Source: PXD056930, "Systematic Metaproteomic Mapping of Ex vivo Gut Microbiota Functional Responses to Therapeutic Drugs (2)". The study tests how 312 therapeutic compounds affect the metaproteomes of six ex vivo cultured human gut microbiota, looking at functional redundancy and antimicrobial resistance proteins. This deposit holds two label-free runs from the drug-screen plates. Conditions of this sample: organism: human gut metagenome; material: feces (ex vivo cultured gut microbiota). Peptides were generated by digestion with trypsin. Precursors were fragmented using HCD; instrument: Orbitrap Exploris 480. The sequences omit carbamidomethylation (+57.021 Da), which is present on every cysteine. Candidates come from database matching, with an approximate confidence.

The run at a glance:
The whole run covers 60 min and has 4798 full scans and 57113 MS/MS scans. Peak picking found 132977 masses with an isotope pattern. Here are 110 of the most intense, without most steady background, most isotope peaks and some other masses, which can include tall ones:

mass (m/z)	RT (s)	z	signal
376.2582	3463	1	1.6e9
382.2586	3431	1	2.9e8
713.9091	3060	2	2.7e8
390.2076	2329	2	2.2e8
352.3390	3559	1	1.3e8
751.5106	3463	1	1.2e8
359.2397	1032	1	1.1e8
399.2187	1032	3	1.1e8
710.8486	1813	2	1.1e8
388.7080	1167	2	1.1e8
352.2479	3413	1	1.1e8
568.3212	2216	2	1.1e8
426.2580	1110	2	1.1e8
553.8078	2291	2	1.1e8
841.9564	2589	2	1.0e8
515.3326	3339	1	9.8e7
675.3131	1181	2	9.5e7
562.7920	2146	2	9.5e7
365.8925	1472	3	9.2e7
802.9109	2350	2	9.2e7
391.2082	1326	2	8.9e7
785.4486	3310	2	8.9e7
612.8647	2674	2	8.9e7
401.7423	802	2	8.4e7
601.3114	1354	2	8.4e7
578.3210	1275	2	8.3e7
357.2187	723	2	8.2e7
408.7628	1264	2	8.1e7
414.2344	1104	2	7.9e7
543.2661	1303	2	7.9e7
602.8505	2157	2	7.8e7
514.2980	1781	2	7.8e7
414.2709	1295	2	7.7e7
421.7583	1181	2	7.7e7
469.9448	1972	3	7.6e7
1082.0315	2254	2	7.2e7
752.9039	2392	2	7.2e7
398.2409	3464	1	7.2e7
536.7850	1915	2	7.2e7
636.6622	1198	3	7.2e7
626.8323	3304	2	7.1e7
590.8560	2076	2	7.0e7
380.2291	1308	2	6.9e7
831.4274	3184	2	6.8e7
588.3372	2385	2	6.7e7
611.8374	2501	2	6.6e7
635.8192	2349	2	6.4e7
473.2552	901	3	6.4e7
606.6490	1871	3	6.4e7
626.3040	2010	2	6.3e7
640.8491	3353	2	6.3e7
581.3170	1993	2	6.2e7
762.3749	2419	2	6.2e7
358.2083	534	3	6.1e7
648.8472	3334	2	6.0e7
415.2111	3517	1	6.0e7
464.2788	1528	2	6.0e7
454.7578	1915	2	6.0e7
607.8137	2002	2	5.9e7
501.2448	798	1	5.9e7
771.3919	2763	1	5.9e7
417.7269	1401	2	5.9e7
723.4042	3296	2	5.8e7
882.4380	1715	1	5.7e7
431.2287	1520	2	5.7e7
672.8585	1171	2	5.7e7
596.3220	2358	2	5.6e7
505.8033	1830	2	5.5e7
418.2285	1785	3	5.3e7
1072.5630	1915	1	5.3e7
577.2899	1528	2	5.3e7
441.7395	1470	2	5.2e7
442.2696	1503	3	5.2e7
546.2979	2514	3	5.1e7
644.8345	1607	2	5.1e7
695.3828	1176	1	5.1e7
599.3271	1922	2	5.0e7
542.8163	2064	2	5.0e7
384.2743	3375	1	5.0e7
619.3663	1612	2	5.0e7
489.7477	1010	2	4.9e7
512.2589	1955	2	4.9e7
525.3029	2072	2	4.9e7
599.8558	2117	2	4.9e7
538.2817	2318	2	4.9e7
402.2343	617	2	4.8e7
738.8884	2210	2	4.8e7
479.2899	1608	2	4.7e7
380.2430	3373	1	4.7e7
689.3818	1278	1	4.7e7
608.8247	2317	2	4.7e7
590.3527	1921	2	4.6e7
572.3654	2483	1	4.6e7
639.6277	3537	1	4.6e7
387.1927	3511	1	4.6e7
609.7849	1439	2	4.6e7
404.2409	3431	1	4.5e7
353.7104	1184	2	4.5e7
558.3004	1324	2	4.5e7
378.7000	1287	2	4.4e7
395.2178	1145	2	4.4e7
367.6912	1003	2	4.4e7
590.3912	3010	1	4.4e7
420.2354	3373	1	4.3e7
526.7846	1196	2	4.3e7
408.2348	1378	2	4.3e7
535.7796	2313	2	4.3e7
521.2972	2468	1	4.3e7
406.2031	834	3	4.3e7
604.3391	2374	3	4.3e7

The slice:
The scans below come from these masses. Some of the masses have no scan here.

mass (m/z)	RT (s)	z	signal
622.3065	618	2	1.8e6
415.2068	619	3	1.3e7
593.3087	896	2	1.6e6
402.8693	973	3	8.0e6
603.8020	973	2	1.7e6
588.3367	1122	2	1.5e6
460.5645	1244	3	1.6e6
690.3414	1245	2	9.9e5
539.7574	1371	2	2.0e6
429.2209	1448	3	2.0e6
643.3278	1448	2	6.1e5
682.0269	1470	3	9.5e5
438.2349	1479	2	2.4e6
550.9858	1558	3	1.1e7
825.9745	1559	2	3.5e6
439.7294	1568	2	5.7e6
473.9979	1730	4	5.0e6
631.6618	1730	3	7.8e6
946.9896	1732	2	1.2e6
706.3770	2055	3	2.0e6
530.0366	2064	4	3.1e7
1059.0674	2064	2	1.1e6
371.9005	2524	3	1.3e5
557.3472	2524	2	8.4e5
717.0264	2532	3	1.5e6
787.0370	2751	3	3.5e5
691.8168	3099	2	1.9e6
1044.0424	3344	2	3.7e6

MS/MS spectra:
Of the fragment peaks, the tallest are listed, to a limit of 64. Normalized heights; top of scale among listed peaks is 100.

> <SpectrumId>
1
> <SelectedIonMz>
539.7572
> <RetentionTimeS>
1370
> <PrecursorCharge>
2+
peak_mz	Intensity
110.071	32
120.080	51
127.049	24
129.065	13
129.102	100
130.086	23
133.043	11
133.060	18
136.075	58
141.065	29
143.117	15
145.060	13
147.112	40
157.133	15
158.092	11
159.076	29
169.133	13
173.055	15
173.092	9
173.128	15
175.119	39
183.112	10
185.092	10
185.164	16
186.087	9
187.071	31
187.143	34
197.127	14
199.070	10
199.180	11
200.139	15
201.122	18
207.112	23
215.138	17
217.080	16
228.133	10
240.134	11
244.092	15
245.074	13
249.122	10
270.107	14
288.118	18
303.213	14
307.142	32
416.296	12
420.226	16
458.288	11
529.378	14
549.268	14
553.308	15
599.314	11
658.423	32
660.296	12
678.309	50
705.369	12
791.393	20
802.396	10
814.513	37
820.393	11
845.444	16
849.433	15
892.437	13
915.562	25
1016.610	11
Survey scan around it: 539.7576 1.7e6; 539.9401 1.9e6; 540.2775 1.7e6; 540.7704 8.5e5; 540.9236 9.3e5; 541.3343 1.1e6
Likeliest peptide: unknown

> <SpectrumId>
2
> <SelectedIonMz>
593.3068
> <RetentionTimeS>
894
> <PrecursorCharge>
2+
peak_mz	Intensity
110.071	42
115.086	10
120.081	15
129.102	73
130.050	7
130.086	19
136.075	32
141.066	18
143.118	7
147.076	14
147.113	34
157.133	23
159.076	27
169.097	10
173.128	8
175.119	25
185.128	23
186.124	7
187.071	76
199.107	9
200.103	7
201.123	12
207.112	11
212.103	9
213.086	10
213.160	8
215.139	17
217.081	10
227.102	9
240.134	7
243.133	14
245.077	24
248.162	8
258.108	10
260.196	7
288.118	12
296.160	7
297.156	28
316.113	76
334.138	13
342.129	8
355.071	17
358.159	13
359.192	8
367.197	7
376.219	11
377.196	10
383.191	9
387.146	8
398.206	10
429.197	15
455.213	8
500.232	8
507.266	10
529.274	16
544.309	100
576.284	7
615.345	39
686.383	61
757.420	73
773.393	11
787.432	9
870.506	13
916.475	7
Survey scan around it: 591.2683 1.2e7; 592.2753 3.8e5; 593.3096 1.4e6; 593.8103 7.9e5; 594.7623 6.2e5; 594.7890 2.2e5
Likeliest peptide: ADELAAAPAQTK - very strong
Marked peaks:
y1-H2O 129.102
y1-NH3 130.086
y1 147.113
int. LA-CO 157.133
a2 159.076
int. AP 169.097
int. LA 185.128
b2 187.071
int. AQ 200.103
int. EL-CO 215.139
int. DE-CO 217.081
int. AAP 240.134
int. EL 243.133
int. DE 245.077
y2 248.162
a3 288.118
int. PAQ 297.156
b3 316.113
int. DEL 358.159
y3-NH3 359.192
y3 376.219
int. PAQT 398.206
b4 429.197
b5 500.232
y5 544.309
y6 615.345
y7 686.383
y8 757.420
y9 870.506

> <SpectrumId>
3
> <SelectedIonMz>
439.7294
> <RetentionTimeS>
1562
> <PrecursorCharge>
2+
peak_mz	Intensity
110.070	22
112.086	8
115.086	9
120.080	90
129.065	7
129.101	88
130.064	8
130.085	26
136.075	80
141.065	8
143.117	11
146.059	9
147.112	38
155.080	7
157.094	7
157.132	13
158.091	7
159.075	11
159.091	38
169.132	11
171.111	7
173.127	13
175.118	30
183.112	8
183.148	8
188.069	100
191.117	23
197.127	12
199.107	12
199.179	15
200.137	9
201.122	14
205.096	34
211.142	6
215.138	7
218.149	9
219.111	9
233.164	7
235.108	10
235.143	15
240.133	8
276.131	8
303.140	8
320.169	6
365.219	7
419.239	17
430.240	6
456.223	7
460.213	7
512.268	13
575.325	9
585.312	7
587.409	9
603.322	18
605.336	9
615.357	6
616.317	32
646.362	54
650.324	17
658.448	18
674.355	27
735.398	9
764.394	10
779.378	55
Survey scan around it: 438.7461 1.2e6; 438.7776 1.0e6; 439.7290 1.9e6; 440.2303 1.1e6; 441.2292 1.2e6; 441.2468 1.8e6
Likeliest peptide: VYRPSAW - strong
Marked peaks:
Imm-R-NH3 112.086
Imm-Y 136.075
Imm-W 159.091
y1 205.096
a2 235.143
y2 276.131
b3 419.239
y4 460.213
a5 575.325
b5-H2O 585.312
b5 603.322
y5 616.317
a6 646.362
b6 674.355
y6 779.378

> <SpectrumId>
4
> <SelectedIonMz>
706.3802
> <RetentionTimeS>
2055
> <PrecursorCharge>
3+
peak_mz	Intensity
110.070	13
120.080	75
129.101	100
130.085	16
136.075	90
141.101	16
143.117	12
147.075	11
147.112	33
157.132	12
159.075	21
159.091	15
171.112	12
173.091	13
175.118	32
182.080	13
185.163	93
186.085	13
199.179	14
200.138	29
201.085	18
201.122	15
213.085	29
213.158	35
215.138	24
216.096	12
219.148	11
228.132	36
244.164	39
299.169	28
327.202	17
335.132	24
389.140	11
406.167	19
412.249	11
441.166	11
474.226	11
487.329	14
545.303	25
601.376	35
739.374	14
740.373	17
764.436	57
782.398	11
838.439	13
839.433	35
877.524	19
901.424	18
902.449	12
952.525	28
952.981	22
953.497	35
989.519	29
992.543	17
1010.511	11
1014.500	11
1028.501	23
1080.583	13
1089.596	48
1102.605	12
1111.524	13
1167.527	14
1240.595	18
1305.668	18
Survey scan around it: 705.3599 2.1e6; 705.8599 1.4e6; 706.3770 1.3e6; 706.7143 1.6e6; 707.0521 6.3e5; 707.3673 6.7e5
Likeliest peptide: VINLDKESEPDIYNAIKR - very strong
Marked peaks:
Imm-Y 136.075
y1 175.118
a2 185.163
y3-NH3++ 200.138
b2 213.158
int. NAI 299.169
b3 327.202
y4 487.329
y9++ 545.303
y5 601.376
y6 764.436
y7 877.524
y16++ 952.981
y8 992.543
b9-H2O 1010.511
y9 1089.596
b11 1240.595
y11 1305.668

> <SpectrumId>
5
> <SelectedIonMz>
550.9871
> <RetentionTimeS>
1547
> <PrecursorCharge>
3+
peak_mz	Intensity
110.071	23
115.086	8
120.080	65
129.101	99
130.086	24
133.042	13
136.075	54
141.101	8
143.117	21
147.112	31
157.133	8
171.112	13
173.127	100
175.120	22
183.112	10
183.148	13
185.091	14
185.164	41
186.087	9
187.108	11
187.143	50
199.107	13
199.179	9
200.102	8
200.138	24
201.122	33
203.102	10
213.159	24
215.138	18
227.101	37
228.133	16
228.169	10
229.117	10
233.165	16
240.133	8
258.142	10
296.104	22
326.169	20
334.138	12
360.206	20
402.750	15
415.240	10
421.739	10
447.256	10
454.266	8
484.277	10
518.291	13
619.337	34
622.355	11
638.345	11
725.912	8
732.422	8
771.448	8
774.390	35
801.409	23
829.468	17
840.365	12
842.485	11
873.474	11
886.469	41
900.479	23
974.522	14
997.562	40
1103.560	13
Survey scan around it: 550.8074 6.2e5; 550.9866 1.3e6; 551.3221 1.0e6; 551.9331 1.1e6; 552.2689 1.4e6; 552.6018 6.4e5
Likeliest peptide: SLPEVKPAPITAAAGTK - very strong
Marked peaks:
y1-H2O 129.101
y1-NH3 130.086
y1 147.112
a2 173.127
b2-H2O 183.112
int. AAG 200.102
b2 201.122
int. PEV 326.169
y9++ 415.240
y5 447.256
int. PEVK 454.266
y15+++ 484.277
y6 518.291
y7 619.337
int. PEVKPA 622.355
y15++ 725.912
y8 732.422
y9 829.468
y11 997.562

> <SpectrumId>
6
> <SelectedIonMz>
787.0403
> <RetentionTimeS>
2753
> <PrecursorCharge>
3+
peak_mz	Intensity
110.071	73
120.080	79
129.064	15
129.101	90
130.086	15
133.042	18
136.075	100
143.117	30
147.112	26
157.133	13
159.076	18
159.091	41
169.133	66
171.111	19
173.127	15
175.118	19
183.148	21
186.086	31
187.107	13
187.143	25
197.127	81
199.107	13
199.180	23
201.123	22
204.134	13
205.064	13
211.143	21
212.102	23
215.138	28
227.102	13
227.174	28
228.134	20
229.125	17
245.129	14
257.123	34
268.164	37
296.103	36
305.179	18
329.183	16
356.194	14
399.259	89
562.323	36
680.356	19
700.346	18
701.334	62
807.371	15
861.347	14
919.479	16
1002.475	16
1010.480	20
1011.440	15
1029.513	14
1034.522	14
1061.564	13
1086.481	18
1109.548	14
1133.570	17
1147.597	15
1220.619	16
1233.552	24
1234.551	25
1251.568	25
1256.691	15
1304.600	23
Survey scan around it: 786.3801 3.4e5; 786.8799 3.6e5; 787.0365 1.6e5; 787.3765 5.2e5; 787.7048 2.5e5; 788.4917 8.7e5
Likeliest peptide: GAGAVLDHVDVLHDVLDTDGGHM(+15.99) - weak
Marked peaks:
Imm-H 110.071
b2 129.064
b3 186.086
b4 257.123
b5 356.194
b14++ 700.346
y8 861.347
y18++ 1002.475
b11 1034.522
b12 1147.597

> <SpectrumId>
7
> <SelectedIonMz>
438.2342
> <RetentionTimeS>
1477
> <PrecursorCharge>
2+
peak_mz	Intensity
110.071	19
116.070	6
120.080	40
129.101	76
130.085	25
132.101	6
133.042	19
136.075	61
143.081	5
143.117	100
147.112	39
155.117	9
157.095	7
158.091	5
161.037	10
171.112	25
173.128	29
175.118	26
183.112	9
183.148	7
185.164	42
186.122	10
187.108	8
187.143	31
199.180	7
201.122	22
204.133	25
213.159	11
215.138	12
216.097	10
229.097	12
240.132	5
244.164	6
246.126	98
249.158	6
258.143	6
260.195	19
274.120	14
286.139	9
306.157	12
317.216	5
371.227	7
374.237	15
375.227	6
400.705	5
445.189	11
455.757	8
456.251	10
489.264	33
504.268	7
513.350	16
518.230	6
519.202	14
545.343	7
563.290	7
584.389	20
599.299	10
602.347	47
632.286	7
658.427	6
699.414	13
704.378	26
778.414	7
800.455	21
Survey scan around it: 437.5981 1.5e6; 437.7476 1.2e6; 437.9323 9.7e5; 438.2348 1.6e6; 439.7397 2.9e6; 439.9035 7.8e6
Likeliest peptide: CILN(+0.98)GLGK - very strong
Marked peaks:
y1-H2O 129.101
y1-NH3 130.085
a1 133.042
y1 147.112
y2-H2O 186.122
y2-NH3 187.108
y2 204.133
a2 246.126
b2 274.120
int. LN(+0.98)G 286.139
y3 317.216
y4 374.237
y5 489.264
y6 602.347

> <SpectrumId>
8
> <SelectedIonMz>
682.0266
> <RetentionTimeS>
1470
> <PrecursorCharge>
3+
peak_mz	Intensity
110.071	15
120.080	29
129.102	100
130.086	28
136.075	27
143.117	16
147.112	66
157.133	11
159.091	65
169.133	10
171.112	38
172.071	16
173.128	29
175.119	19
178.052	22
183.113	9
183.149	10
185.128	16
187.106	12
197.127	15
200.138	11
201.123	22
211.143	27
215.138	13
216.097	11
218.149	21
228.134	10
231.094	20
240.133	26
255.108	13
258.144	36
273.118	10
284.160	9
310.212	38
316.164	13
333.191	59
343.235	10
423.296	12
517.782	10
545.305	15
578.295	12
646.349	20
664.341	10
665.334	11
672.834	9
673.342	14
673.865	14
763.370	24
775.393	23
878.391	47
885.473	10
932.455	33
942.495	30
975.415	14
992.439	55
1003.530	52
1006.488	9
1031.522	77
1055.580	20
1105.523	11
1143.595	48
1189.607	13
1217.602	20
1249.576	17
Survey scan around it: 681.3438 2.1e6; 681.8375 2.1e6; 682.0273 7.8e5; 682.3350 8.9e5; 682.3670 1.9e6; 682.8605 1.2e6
Likeliest peptide: GNTATNTLKPATVETGAEIR - strong
Marked peaks:
b2 172.071
y1 175.119
b3-H2O 255.108
b3 273.118
y5 545.305
y6 646.349
y7 775.393
y11 1143.595

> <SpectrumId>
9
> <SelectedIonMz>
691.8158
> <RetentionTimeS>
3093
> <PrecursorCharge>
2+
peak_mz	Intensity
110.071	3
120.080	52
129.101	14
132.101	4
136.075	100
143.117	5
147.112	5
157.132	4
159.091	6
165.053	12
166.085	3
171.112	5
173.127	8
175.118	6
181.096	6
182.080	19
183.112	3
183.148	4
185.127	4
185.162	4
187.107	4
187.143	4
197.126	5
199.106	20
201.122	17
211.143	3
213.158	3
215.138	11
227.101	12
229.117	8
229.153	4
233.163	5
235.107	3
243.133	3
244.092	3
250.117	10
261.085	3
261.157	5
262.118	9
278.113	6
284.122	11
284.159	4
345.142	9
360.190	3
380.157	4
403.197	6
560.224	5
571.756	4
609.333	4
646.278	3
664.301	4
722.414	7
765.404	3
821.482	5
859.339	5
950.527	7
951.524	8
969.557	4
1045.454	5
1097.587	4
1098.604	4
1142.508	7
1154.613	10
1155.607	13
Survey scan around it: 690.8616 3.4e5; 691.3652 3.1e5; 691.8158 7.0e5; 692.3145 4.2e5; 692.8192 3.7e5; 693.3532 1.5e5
Likeliest peptide: LGTNYDLFNYY - weak
Marked peaks:
Imm-F 120.080
Imm-Y 136.075
a2 143.117
b2 171.112
y1 182.080
y2 345.142
b6-H2O 646.278
b6 664.301

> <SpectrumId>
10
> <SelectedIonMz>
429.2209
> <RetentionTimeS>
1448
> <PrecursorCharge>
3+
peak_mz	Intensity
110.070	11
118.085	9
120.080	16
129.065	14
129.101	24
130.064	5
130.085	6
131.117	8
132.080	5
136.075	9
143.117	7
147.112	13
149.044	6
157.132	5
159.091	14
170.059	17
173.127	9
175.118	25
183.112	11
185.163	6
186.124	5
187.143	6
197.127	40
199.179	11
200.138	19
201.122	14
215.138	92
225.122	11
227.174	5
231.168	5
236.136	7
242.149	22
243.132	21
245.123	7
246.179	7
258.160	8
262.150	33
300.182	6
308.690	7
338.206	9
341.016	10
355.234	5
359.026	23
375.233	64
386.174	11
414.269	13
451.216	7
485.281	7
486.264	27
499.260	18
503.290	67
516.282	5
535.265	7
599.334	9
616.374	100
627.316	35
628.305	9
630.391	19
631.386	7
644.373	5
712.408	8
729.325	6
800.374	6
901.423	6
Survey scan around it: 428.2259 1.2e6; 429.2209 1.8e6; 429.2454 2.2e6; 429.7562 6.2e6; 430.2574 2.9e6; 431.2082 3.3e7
Likeliest peptide: WVVTAGHCISR - very strong
Marked peaks:
Imm-H 110.070
Imm-W 159.091
y1 175.118
y2-NH3 245.123
a2 258.160
y2 262.150
y3 375.233
y8++ 451.216
b4 486.264
y4 535.265
y7 800.374
y8 901.423

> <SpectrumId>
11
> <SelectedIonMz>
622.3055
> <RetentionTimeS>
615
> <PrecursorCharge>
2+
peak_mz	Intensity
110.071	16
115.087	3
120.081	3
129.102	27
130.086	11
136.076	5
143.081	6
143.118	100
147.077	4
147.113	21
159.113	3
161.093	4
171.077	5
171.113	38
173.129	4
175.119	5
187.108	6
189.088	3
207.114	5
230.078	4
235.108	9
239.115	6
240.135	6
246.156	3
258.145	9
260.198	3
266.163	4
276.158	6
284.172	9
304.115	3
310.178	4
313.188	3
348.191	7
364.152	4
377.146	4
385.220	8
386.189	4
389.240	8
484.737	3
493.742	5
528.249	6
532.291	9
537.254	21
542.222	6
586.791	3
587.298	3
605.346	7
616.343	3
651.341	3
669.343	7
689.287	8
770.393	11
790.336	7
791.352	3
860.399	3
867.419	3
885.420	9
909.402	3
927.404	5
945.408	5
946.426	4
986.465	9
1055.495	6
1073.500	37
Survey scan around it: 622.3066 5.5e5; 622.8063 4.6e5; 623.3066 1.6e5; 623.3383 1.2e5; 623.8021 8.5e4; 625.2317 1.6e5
Likeliest peptide: AVSTDTHFTHK - very strong
Marked peaks:
Imm-H 110.071
Imm-F 120.081
y1-H2O 129.102
y1-NH3 130.086
a2 143.118
y1 147.113
int. VS-CO 159.113
int. ST-CO 161.093
int. ST-H2O 171.077
b2 171.113
int. VS 187.108
int. ST 189.088
int. TH 239.115
b3-H2O 240.135
b3 258.145
y2-H2O 266.163
y2 284.172
int. STD 304.115
y3 385.220
y8-H2O++ 484.737
y8++ 493.742
y9-H2O++ 528.249
y4 532.291
y9++ 537.254
y10++ 586.791
y10++ 13C 587.298
y5-H2O 651.341
y5 669.343
y6 770.393
y7-H2O 867.419
y7 885.420
y8 986.465
y9-H2O 1055.495
y9 1073.500

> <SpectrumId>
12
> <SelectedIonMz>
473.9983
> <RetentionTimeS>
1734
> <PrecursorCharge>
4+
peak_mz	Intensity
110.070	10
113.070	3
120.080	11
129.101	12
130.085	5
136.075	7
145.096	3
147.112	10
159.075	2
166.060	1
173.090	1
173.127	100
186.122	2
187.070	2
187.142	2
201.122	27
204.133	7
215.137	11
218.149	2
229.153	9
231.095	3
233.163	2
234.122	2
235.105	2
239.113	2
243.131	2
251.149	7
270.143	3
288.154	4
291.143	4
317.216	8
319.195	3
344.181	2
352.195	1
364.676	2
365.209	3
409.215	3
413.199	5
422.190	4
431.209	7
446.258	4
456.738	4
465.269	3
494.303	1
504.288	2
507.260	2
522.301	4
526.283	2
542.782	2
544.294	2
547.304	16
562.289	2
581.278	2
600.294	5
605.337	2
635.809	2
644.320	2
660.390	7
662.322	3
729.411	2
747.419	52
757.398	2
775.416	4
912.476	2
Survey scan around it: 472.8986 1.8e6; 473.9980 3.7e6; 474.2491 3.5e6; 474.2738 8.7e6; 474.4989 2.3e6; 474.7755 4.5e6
Likeliest peptide: LHTGLTADATHLDIDTAK - very strong
Marked peaks:
Imm-H 110.070
y1-H2O 129.101
y1-NH3 130.085
y1 147.112
y2-NH3 201.122
y2 218.149
b2 251.149
y3 319.195
b3 352.195
b4 409.215
y8++ 456.738
a5 494.303
b5-H2O 504.288
y9++ 507.260
b5 522.301
y10++ 542.782
y5 547.304
y11++ 600.294
b6-H2O 605.337
y12++ 635.809
y6-H2O 644.320
y6 662.322
y7-H2O 757.398
y7 775.416
y8 912.476

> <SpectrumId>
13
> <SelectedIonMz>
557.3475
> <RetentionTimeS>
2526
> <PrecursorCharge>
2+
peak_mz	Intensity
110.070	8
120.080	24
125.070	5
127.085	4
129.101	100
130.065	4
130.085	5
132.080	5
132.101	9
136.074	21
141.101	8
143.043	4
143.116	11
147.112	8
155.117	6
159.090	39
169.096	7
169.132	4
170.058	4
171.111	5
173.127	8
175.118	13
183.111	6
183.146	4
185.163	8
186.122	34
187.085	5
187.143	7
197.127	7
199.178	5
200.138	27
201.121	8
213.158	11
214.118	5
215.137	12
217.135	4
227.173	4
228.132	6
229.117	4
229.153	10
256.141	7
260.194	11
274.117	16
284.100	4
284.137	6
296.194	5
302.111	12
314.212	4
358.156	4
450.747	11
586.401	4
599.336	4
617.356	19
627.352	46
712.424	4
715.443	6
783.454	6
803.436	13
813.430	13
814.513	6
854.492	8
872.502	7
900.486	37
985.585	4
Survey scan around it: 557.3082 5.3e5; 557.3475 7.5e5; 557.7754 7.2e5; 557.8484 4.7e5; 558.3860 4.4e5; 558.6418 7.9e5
Likeliest peptide: KLEDLLAAKL - strong
Marked peaks:
y1 132.101
y2 260.194
b5 599.336
b6 712.424
b7 783.454
b8 854.492
y8 872.502
y9 985.585

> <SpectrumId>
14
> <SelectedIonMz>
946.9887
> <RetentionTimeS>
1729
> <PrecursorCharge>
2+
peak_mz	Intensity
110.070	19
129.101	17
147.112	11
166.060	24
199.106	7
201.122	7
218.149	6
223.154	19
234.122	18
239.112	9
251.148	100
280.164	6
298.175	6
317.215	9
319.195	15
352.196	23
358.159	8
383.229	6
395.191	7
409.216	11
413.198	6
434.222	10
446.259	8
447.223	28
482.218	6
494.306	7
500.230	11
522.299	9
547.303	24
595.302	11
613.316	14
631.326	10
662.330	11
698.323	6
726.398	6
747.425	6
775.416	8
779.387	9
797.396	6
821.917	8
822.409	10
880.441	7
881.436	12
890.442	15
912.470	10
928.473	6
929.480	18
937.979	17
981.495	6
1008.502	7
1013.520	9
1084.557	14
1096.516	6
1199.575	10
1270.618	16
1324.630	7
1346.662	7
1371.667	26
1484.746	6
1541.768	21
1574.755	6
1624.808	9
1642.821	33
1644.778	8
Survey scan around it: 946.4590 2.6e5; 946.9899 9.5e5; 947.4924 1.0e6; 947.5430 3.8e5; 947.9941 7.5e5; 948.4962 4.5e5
Same neutral mass as scan 12, in a different charge state and at about the same time. The peaks in common include that scan's b5, y1, y2, y3, y5, y6, y7 and y8.
Likeliest peptide: LHTGLTADATHLDIDTAK - very strong
Marked peaks:
Imm-H 110.070
y1-H2O 129.101
y1 147.112
y2-NH3 201.122
y2 218.149
a2 223.154
int. HT 239.112
b2 251.148
y3 319.195
b3 352.196
b4 409.216
y4 434.222
a5 494.306
b5 522.299
y5 547.303
y6 662.330
y7 775.416
y16++ 821.917
b9 880.441
y17-H2O++ 881.436
y17++ 890.442
y8 912.470
precursor-H2O++ 937.979
b10 981.495
y9 1013.520
y10 1084.557
y11 1199.575
y12 1270.618
b13 1346.662
y13 1371.667
y14 1484.746
y15 1541.768
b15 1574.755
y16-H2O 1624.808
y16 1642.821

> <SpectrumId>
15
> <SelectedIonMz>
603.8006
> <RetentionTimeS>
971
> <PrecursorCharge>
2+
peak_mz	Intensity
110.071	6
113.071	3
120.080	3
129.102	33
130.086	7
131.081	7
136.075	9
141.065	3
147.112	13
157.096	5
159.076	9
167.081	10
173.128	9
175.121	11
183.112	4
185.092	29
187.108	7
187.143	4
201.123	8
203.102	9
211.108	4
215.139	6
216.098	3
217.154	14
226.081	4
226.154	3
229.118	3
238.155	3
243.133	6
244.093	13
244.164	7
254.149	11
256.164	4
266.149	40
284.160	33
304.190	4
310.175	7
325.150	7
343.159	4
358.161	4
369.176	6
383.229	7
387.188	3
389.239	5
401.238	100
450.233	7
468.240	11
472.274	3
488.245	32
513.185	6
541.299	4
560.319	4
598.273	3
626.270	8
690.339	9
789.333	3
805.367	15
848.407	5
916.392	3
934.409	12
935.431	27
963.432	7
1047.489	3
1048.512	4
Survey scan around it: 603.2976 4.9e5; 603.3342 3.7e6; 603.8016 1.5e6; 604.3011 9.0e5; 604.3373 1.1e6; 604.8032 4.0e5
Likeliest peptide: ASISCQHIYK - very strong
Marked peaks:
Imm-H 110.071
y1-H2O 129.102
y1-NH3 130.086
a2 131.081
Imm-Y 136.075
b2-H2O 141.065
y1 147.112
b2 159.076
a3 244.164
b3-H2O 254.149
y2 310.175
y4 560.319
y6 848.407
y7 935.431
y8 1048.512

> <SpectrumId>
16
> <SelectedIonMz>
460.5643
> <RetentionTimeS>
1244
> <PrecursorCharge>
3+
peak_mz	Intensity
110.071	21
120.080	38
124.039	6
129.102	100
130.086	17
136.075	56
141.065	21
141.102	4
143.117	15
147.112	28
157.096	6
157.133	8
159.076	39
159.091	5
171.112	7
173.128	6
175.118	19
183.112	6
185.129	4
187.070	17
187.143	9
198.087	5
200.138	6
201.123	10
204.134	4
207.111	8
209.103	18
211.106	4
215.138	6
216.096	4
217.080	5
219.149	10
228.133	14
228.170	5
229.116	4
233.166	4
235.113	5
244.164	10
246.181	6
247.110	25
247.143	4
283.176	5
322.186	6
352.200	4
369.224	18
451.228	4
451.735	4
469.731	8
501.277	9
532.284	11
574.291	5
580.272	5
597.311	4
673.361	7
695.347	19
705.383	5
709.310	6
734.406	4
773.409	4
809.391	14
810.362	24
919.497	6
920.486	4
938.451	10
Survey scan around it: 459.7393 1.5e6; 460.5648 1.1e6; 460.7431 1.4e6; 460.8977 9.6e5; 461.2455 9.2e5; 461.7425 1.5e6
Likeliest peptide: GEGVVKTEEEFR - very strong
Marked peaks:
Imm-F 120.080
a2 159.076
y1 175.118
b2 187.070
a3 216.096
y2 322.186
y3 451.228
y7++ 469.731
y4 580.272
y10++ 597.311
y5 709.310
y6 810.362
y7 938.451

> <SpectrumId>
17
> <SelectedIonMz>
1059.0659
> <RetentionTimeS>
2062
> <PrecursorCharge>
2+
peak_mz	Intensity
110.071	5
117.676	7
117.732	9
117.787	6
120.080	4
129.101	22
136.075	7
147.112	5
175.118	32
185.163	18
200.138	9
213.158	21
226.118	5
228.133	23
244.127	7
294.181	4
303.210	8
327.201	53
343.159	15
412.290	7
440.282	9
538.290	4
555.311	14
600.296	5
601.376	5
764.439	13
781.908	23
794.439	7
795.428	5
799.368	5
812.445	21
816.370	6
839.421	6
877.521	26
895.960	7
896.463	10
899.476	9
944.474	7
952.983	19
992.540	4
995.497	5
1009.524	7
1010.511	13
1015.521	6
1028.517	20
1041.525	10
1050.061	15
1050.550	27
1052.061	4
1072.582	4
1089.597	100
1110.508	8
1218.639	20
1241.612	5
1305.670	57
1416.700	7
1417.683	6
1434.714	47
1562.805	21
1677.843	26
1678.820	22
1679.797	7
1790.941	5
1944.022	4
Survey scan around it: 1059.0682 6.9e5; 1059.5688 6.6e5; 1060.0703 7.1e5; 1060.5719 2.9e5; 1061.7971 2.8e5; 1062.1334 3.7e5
Same neutral mass as scan 4, in a different charge state and at about the same time. The peaks in common include that scan's y1, y5, y6, y7, y8, y9, y11 and y16++.
Likeliest peptide: VINLDKESEPDIYNAIKR - very strong
Marked peaks:
Imm-Y 136.075
y1 175.118
a2 185.163
int. IN-CO 200.138
b2 213.158
int. IN 228.133
int. DK 244.127
y2 303.210
b3 327.201
int. NLD 343.159
a4 412.290
b4 440.282
b5 555.311
y5 601.376
y6 764.439
y13++ 781.908
b7-H2O 794.439
b7 812.445
y14++ 839.421
y7 877.521
y15++ 895.960
y15++ 13C 896.463
b8 899.476
y16-NH3++ 944.474
y16++ 952.983
y8 992.540
y17++ 1009.524
b9-H2O 1010.511
b9 1028.517
precursor-H2O++ 1050.061
precursor-NH3++ 1050.550
y9 1089.597
y10 1218.639
y11 1305.670
y12-H2O 1416.700
y12-NH3 1417.683
y12 1434.714
y13 1562.805
y14 1677.843

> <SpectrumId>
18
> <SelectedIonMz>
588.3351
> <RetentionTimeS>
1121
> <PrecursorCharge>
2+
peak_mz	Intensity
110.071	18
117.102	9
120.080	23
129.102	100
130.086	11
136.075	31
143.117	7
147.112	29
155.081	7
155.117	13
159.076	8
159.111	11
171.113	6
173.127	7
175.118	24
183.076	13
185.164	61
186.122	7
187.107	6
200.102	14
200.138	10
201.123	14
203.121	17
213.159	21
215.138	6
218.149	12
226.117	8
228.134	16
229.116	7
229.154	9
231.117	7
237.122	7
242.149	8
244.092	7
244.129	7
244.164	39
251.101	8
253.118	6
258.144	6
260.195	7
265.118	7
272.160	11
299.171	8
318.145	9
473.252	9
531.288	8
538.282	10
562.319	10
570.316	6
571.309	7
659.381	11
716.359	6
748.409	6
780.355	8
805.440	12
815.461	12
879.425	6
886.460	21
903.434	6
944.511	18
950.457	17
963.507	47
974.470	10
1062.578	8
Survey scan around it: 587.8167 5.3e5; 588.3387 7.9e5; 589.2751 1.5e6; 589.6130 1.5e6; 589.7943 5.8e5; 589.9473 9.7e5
Likeliest peptide: IVGTGSVTSQVK - very strong
Marked peaks:
y1-H2O 129.102
y1-NH3 130.086
y1 147.112
a2 185.164
b2 213.159
int. GSV-H2O 226.117
y2-NH3 229.154
int. GSV 244.129
int. VGT 258.144
y10-H2O++ 473.252
y5 562.319
y8 805.440
y10 963.507
y11 1062.578

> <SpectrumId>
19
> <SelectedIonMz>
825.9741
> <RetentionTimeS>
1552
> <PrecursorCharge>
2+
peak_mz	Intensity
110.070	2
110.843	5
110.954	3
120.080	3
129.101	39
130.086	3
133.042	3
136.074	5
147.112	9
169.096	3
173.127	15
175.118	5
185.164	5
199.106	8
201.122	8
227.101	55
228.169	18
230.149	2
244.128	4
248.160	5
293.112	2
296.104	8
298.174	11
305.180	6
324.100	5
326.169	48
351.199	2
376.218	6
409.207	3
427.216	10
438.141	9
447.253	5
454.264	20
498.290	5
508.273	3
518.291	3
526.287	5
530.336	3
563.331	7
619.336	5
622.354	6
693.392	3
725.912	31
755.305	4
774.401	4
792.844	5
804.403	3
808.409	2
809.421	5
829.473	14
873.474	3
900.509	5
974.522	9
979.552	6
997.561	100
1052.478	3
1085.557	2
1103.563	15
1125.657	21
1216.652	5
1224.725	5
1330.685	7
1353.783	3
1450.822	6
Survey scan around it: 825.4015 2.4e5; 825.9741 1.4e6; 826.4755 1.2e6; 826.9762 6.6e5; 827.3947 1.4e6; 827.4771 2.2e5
The same neutral mass as scan 5, in a different charge state and at about the same time. Shared peaks include that scan's b2, y1, y5, y6, y7, y9, y11 and y15++.
Likeliest peptide: SLPEVKPAPITAAAGTK - very strong
Marked peaks:
y1-H2O 129.101
y1-NH3 130.086
y1 147.112
int. PA 169.096
a2 173.127
int. PE-CO 199.106
b2 201.122
int. PE 227.101
int. VK 228.169
y2-H2O 230.149
int. TAA 244.128
y2 248.160
b3 298.174
y3 305.180
int. PEV 326.169
y4 376.218
b4-H2O 409.207
b4 427.216
y5 447.253
int. PEVK 454.264
a5 498.290
b5-H2O 508.273
y6 518.291
b5 526.287
y12++ 563.331
y7 619.336
int. PEVKPA 622.354
b15-H2O++ 693.392
y15++ 725.912
y9 829.473
y10 900.509
y11-H2O 979.552
y11 997.561
y12 1125.657
y13 1224.725
y15 1450.822

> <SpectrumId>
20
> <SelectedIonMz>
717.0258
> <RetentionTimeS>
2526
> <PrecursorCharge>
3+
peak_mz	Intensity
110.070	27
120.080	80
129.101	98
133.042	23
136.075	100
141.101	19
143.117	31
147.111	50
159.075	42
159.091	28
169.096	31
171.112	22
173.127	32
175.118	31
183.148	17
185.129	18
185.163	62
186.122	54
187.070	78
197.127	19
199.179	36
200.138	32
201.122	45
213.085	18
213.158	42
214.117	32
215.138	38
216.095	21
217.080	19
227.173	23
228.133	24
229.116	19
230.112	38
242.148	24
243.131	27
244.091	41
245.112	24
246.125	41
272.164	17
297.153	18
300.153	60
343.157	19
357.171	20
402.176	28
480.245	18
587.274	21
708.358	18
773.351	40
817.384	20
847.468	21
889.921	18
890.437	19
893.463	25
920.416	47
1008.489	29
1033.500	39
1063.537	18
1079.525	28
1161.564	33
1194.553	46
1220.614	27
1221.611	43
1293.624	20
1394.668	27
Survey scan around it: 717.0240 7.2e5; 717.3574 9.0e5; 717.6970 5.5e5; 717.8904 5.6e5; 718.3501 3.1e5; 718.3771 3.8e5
Likeliest peptide: DALLENVTVDADGKIDFADK - very strong
Marked peaks:
Imm-F 120.080
y1-H2O 129.101
y1 147.111
a2 159.075
b2 187.070
int. ADG 244.091
y2-NH3 245.112
b3 300.153
int. ENV 343.157
int. LEN 357.171
y4 480.245
y6 708.358
y8 893.463
y9 1008.489
y10 1079.525
y11 1194.553
y12 1293.624
y13 1394.668

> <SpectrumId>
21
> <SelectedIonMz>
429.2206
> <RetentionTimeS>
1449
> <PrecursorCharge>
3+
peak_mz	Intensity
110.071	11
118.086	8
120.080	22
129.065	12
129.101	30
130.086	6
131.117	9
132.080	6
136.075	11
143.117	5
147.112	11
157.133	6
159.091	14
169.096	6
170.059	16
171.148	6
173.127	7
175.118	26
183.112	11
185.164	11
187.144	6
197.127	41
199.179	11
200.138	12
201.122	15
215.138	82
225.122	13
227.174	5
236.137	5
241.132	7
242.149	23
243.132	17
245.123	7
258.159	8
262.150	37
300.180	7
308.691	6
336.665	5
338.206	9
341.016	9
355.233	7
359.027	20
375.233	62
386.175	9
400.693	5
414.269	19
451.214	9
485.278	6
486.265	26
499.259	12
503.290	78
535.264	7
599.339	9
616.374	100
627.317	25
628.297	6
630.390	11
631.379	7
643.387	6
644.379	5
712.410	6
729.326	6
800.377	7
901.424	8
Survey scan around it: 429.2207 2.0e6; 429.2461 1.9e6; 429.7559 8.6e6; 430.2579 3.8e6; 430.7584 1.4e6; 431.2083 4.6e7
Same precursor as scan 10 and at about the same time. Recurring here: that scan's b4, y1, y2, y3, y4, y7, y8 and y8++.
Likeliest peptide: WVVTAGHCISR - very strong
Marked peaks:
Imm-H 110.071
Imm-W 159.091
y1 175.118
y2-NH3 245.123
a2 258.159
y2 262.150
y5++ 336.665
y3 375.233
y7++ 400.693
y8++ 451.214
b4 486.265
y4 535.264
y7 800.377
y8 901.424

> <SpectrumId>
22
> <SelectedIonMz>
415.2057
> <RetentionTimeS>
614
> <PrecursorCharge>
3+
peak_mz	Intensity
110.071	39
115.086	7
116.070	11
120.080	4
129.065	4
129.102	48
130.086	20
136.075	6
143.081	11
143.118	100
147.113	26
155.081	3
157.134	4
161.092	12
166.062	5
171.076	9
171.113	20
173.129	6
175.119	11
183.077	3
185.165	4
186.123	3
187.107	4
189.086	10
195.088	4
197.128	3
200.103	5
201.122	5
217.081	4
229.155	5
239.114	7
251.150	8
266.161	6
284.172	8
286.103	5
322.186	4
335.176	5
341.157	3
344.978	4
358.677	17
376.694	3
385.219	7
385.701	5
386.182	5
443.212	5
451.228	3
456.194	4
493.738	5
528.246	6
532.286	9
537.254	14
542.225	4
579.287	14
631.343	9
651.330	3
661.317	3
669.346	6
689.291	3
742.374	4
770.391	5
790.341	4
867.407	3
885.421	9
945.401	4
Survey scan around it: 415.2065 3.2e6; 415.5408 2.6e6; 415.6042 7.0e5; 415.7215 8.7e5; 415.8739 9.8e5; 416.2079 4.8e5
The same neutral mass as scan 11, at another charge and at about the same time. Recurring here: scan 11's y2, y3, y4, y5, y6, y7, y8++ and y9++.
Likeliest peptide: AVSTDTHFTHK - very strong
Marked peaks:
Imm-H 110.071
Imm-F 120.080
y1-H2O 129.102
y1-NH3 130.086
a2 143.118
y1 147.113
int. ST-CO 161.092
int. ST-H2O 171.076
b2 171.113
int. VS 187.107
int. ST 189.086
int. TD 217.081
int. TH 239.114
y2-H2O 266.161
y2 284.172
y5++ 335.176
y6-H2O++ 376.694
y3 385.219
y6++ 385.701
int. THF 386.182
y7++ 443.212
y8++ 493.738
y9-H2O++ 528.246
y4 532.286
y9++ 537.254
y5-H2O 651.330
y5 669.346
y6 770.391
y7-H2O 867.407
y7 885.421

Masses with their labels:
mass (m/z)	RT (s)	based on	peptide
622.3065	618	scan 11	AVSTDTHFTHK
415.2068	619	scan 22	AVSTDTHFTHK
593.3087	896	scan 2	ADELAAAPAQTK
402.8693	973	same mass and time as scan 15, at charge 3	ASISCQHIYK
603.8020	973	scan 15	ASISCQHIYK
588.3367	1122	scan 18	IVGTGSVTSQVK
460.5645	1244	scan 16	GEGVVKTEEEFR
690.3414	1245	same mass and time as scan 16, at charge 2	GEGVVKTEEEFR
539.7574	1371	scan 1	unassigned
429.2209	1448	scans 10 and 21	WVVTAGHCISR
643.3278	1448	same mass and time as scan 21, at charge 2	WVVTAGHCISR
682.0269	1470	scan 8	GNTATNTLKPATVETGAEIR
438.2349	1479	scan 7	CILN(+0.98)GLGK
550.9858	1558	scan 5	SLPEVKPAPITAAAGTK
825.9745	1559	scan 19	SLPEVKPAPITAAAGTK
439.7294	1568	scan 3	VYRPSAW
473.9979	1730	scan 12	LHTGLTADATHLDIDTAK
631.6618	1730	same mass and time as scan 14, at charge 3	LHTGLTADATHLDIDTAK
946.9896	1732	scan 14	LHTGLTADATHLDIDTAK
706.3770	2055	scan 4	VINLDKESEPDIYNAIKR
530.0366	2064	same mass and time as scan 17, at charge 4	VINLDKESEPDIYNAIKR
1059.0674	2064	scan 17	VINLDKESEPDIYNAIKR
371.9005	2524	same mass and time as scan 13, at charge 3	KLEDLLAAKL
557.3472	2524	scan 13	KLEDLLAAKL
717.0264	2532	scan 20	DALLENVTVDADGKIDFADK
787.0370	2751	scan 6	GAGAVLDHVDVLHDVLDTDGGHM(+15.99) (only a guess)
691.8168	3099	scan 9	LGTNYDLFNYY (uncertain)
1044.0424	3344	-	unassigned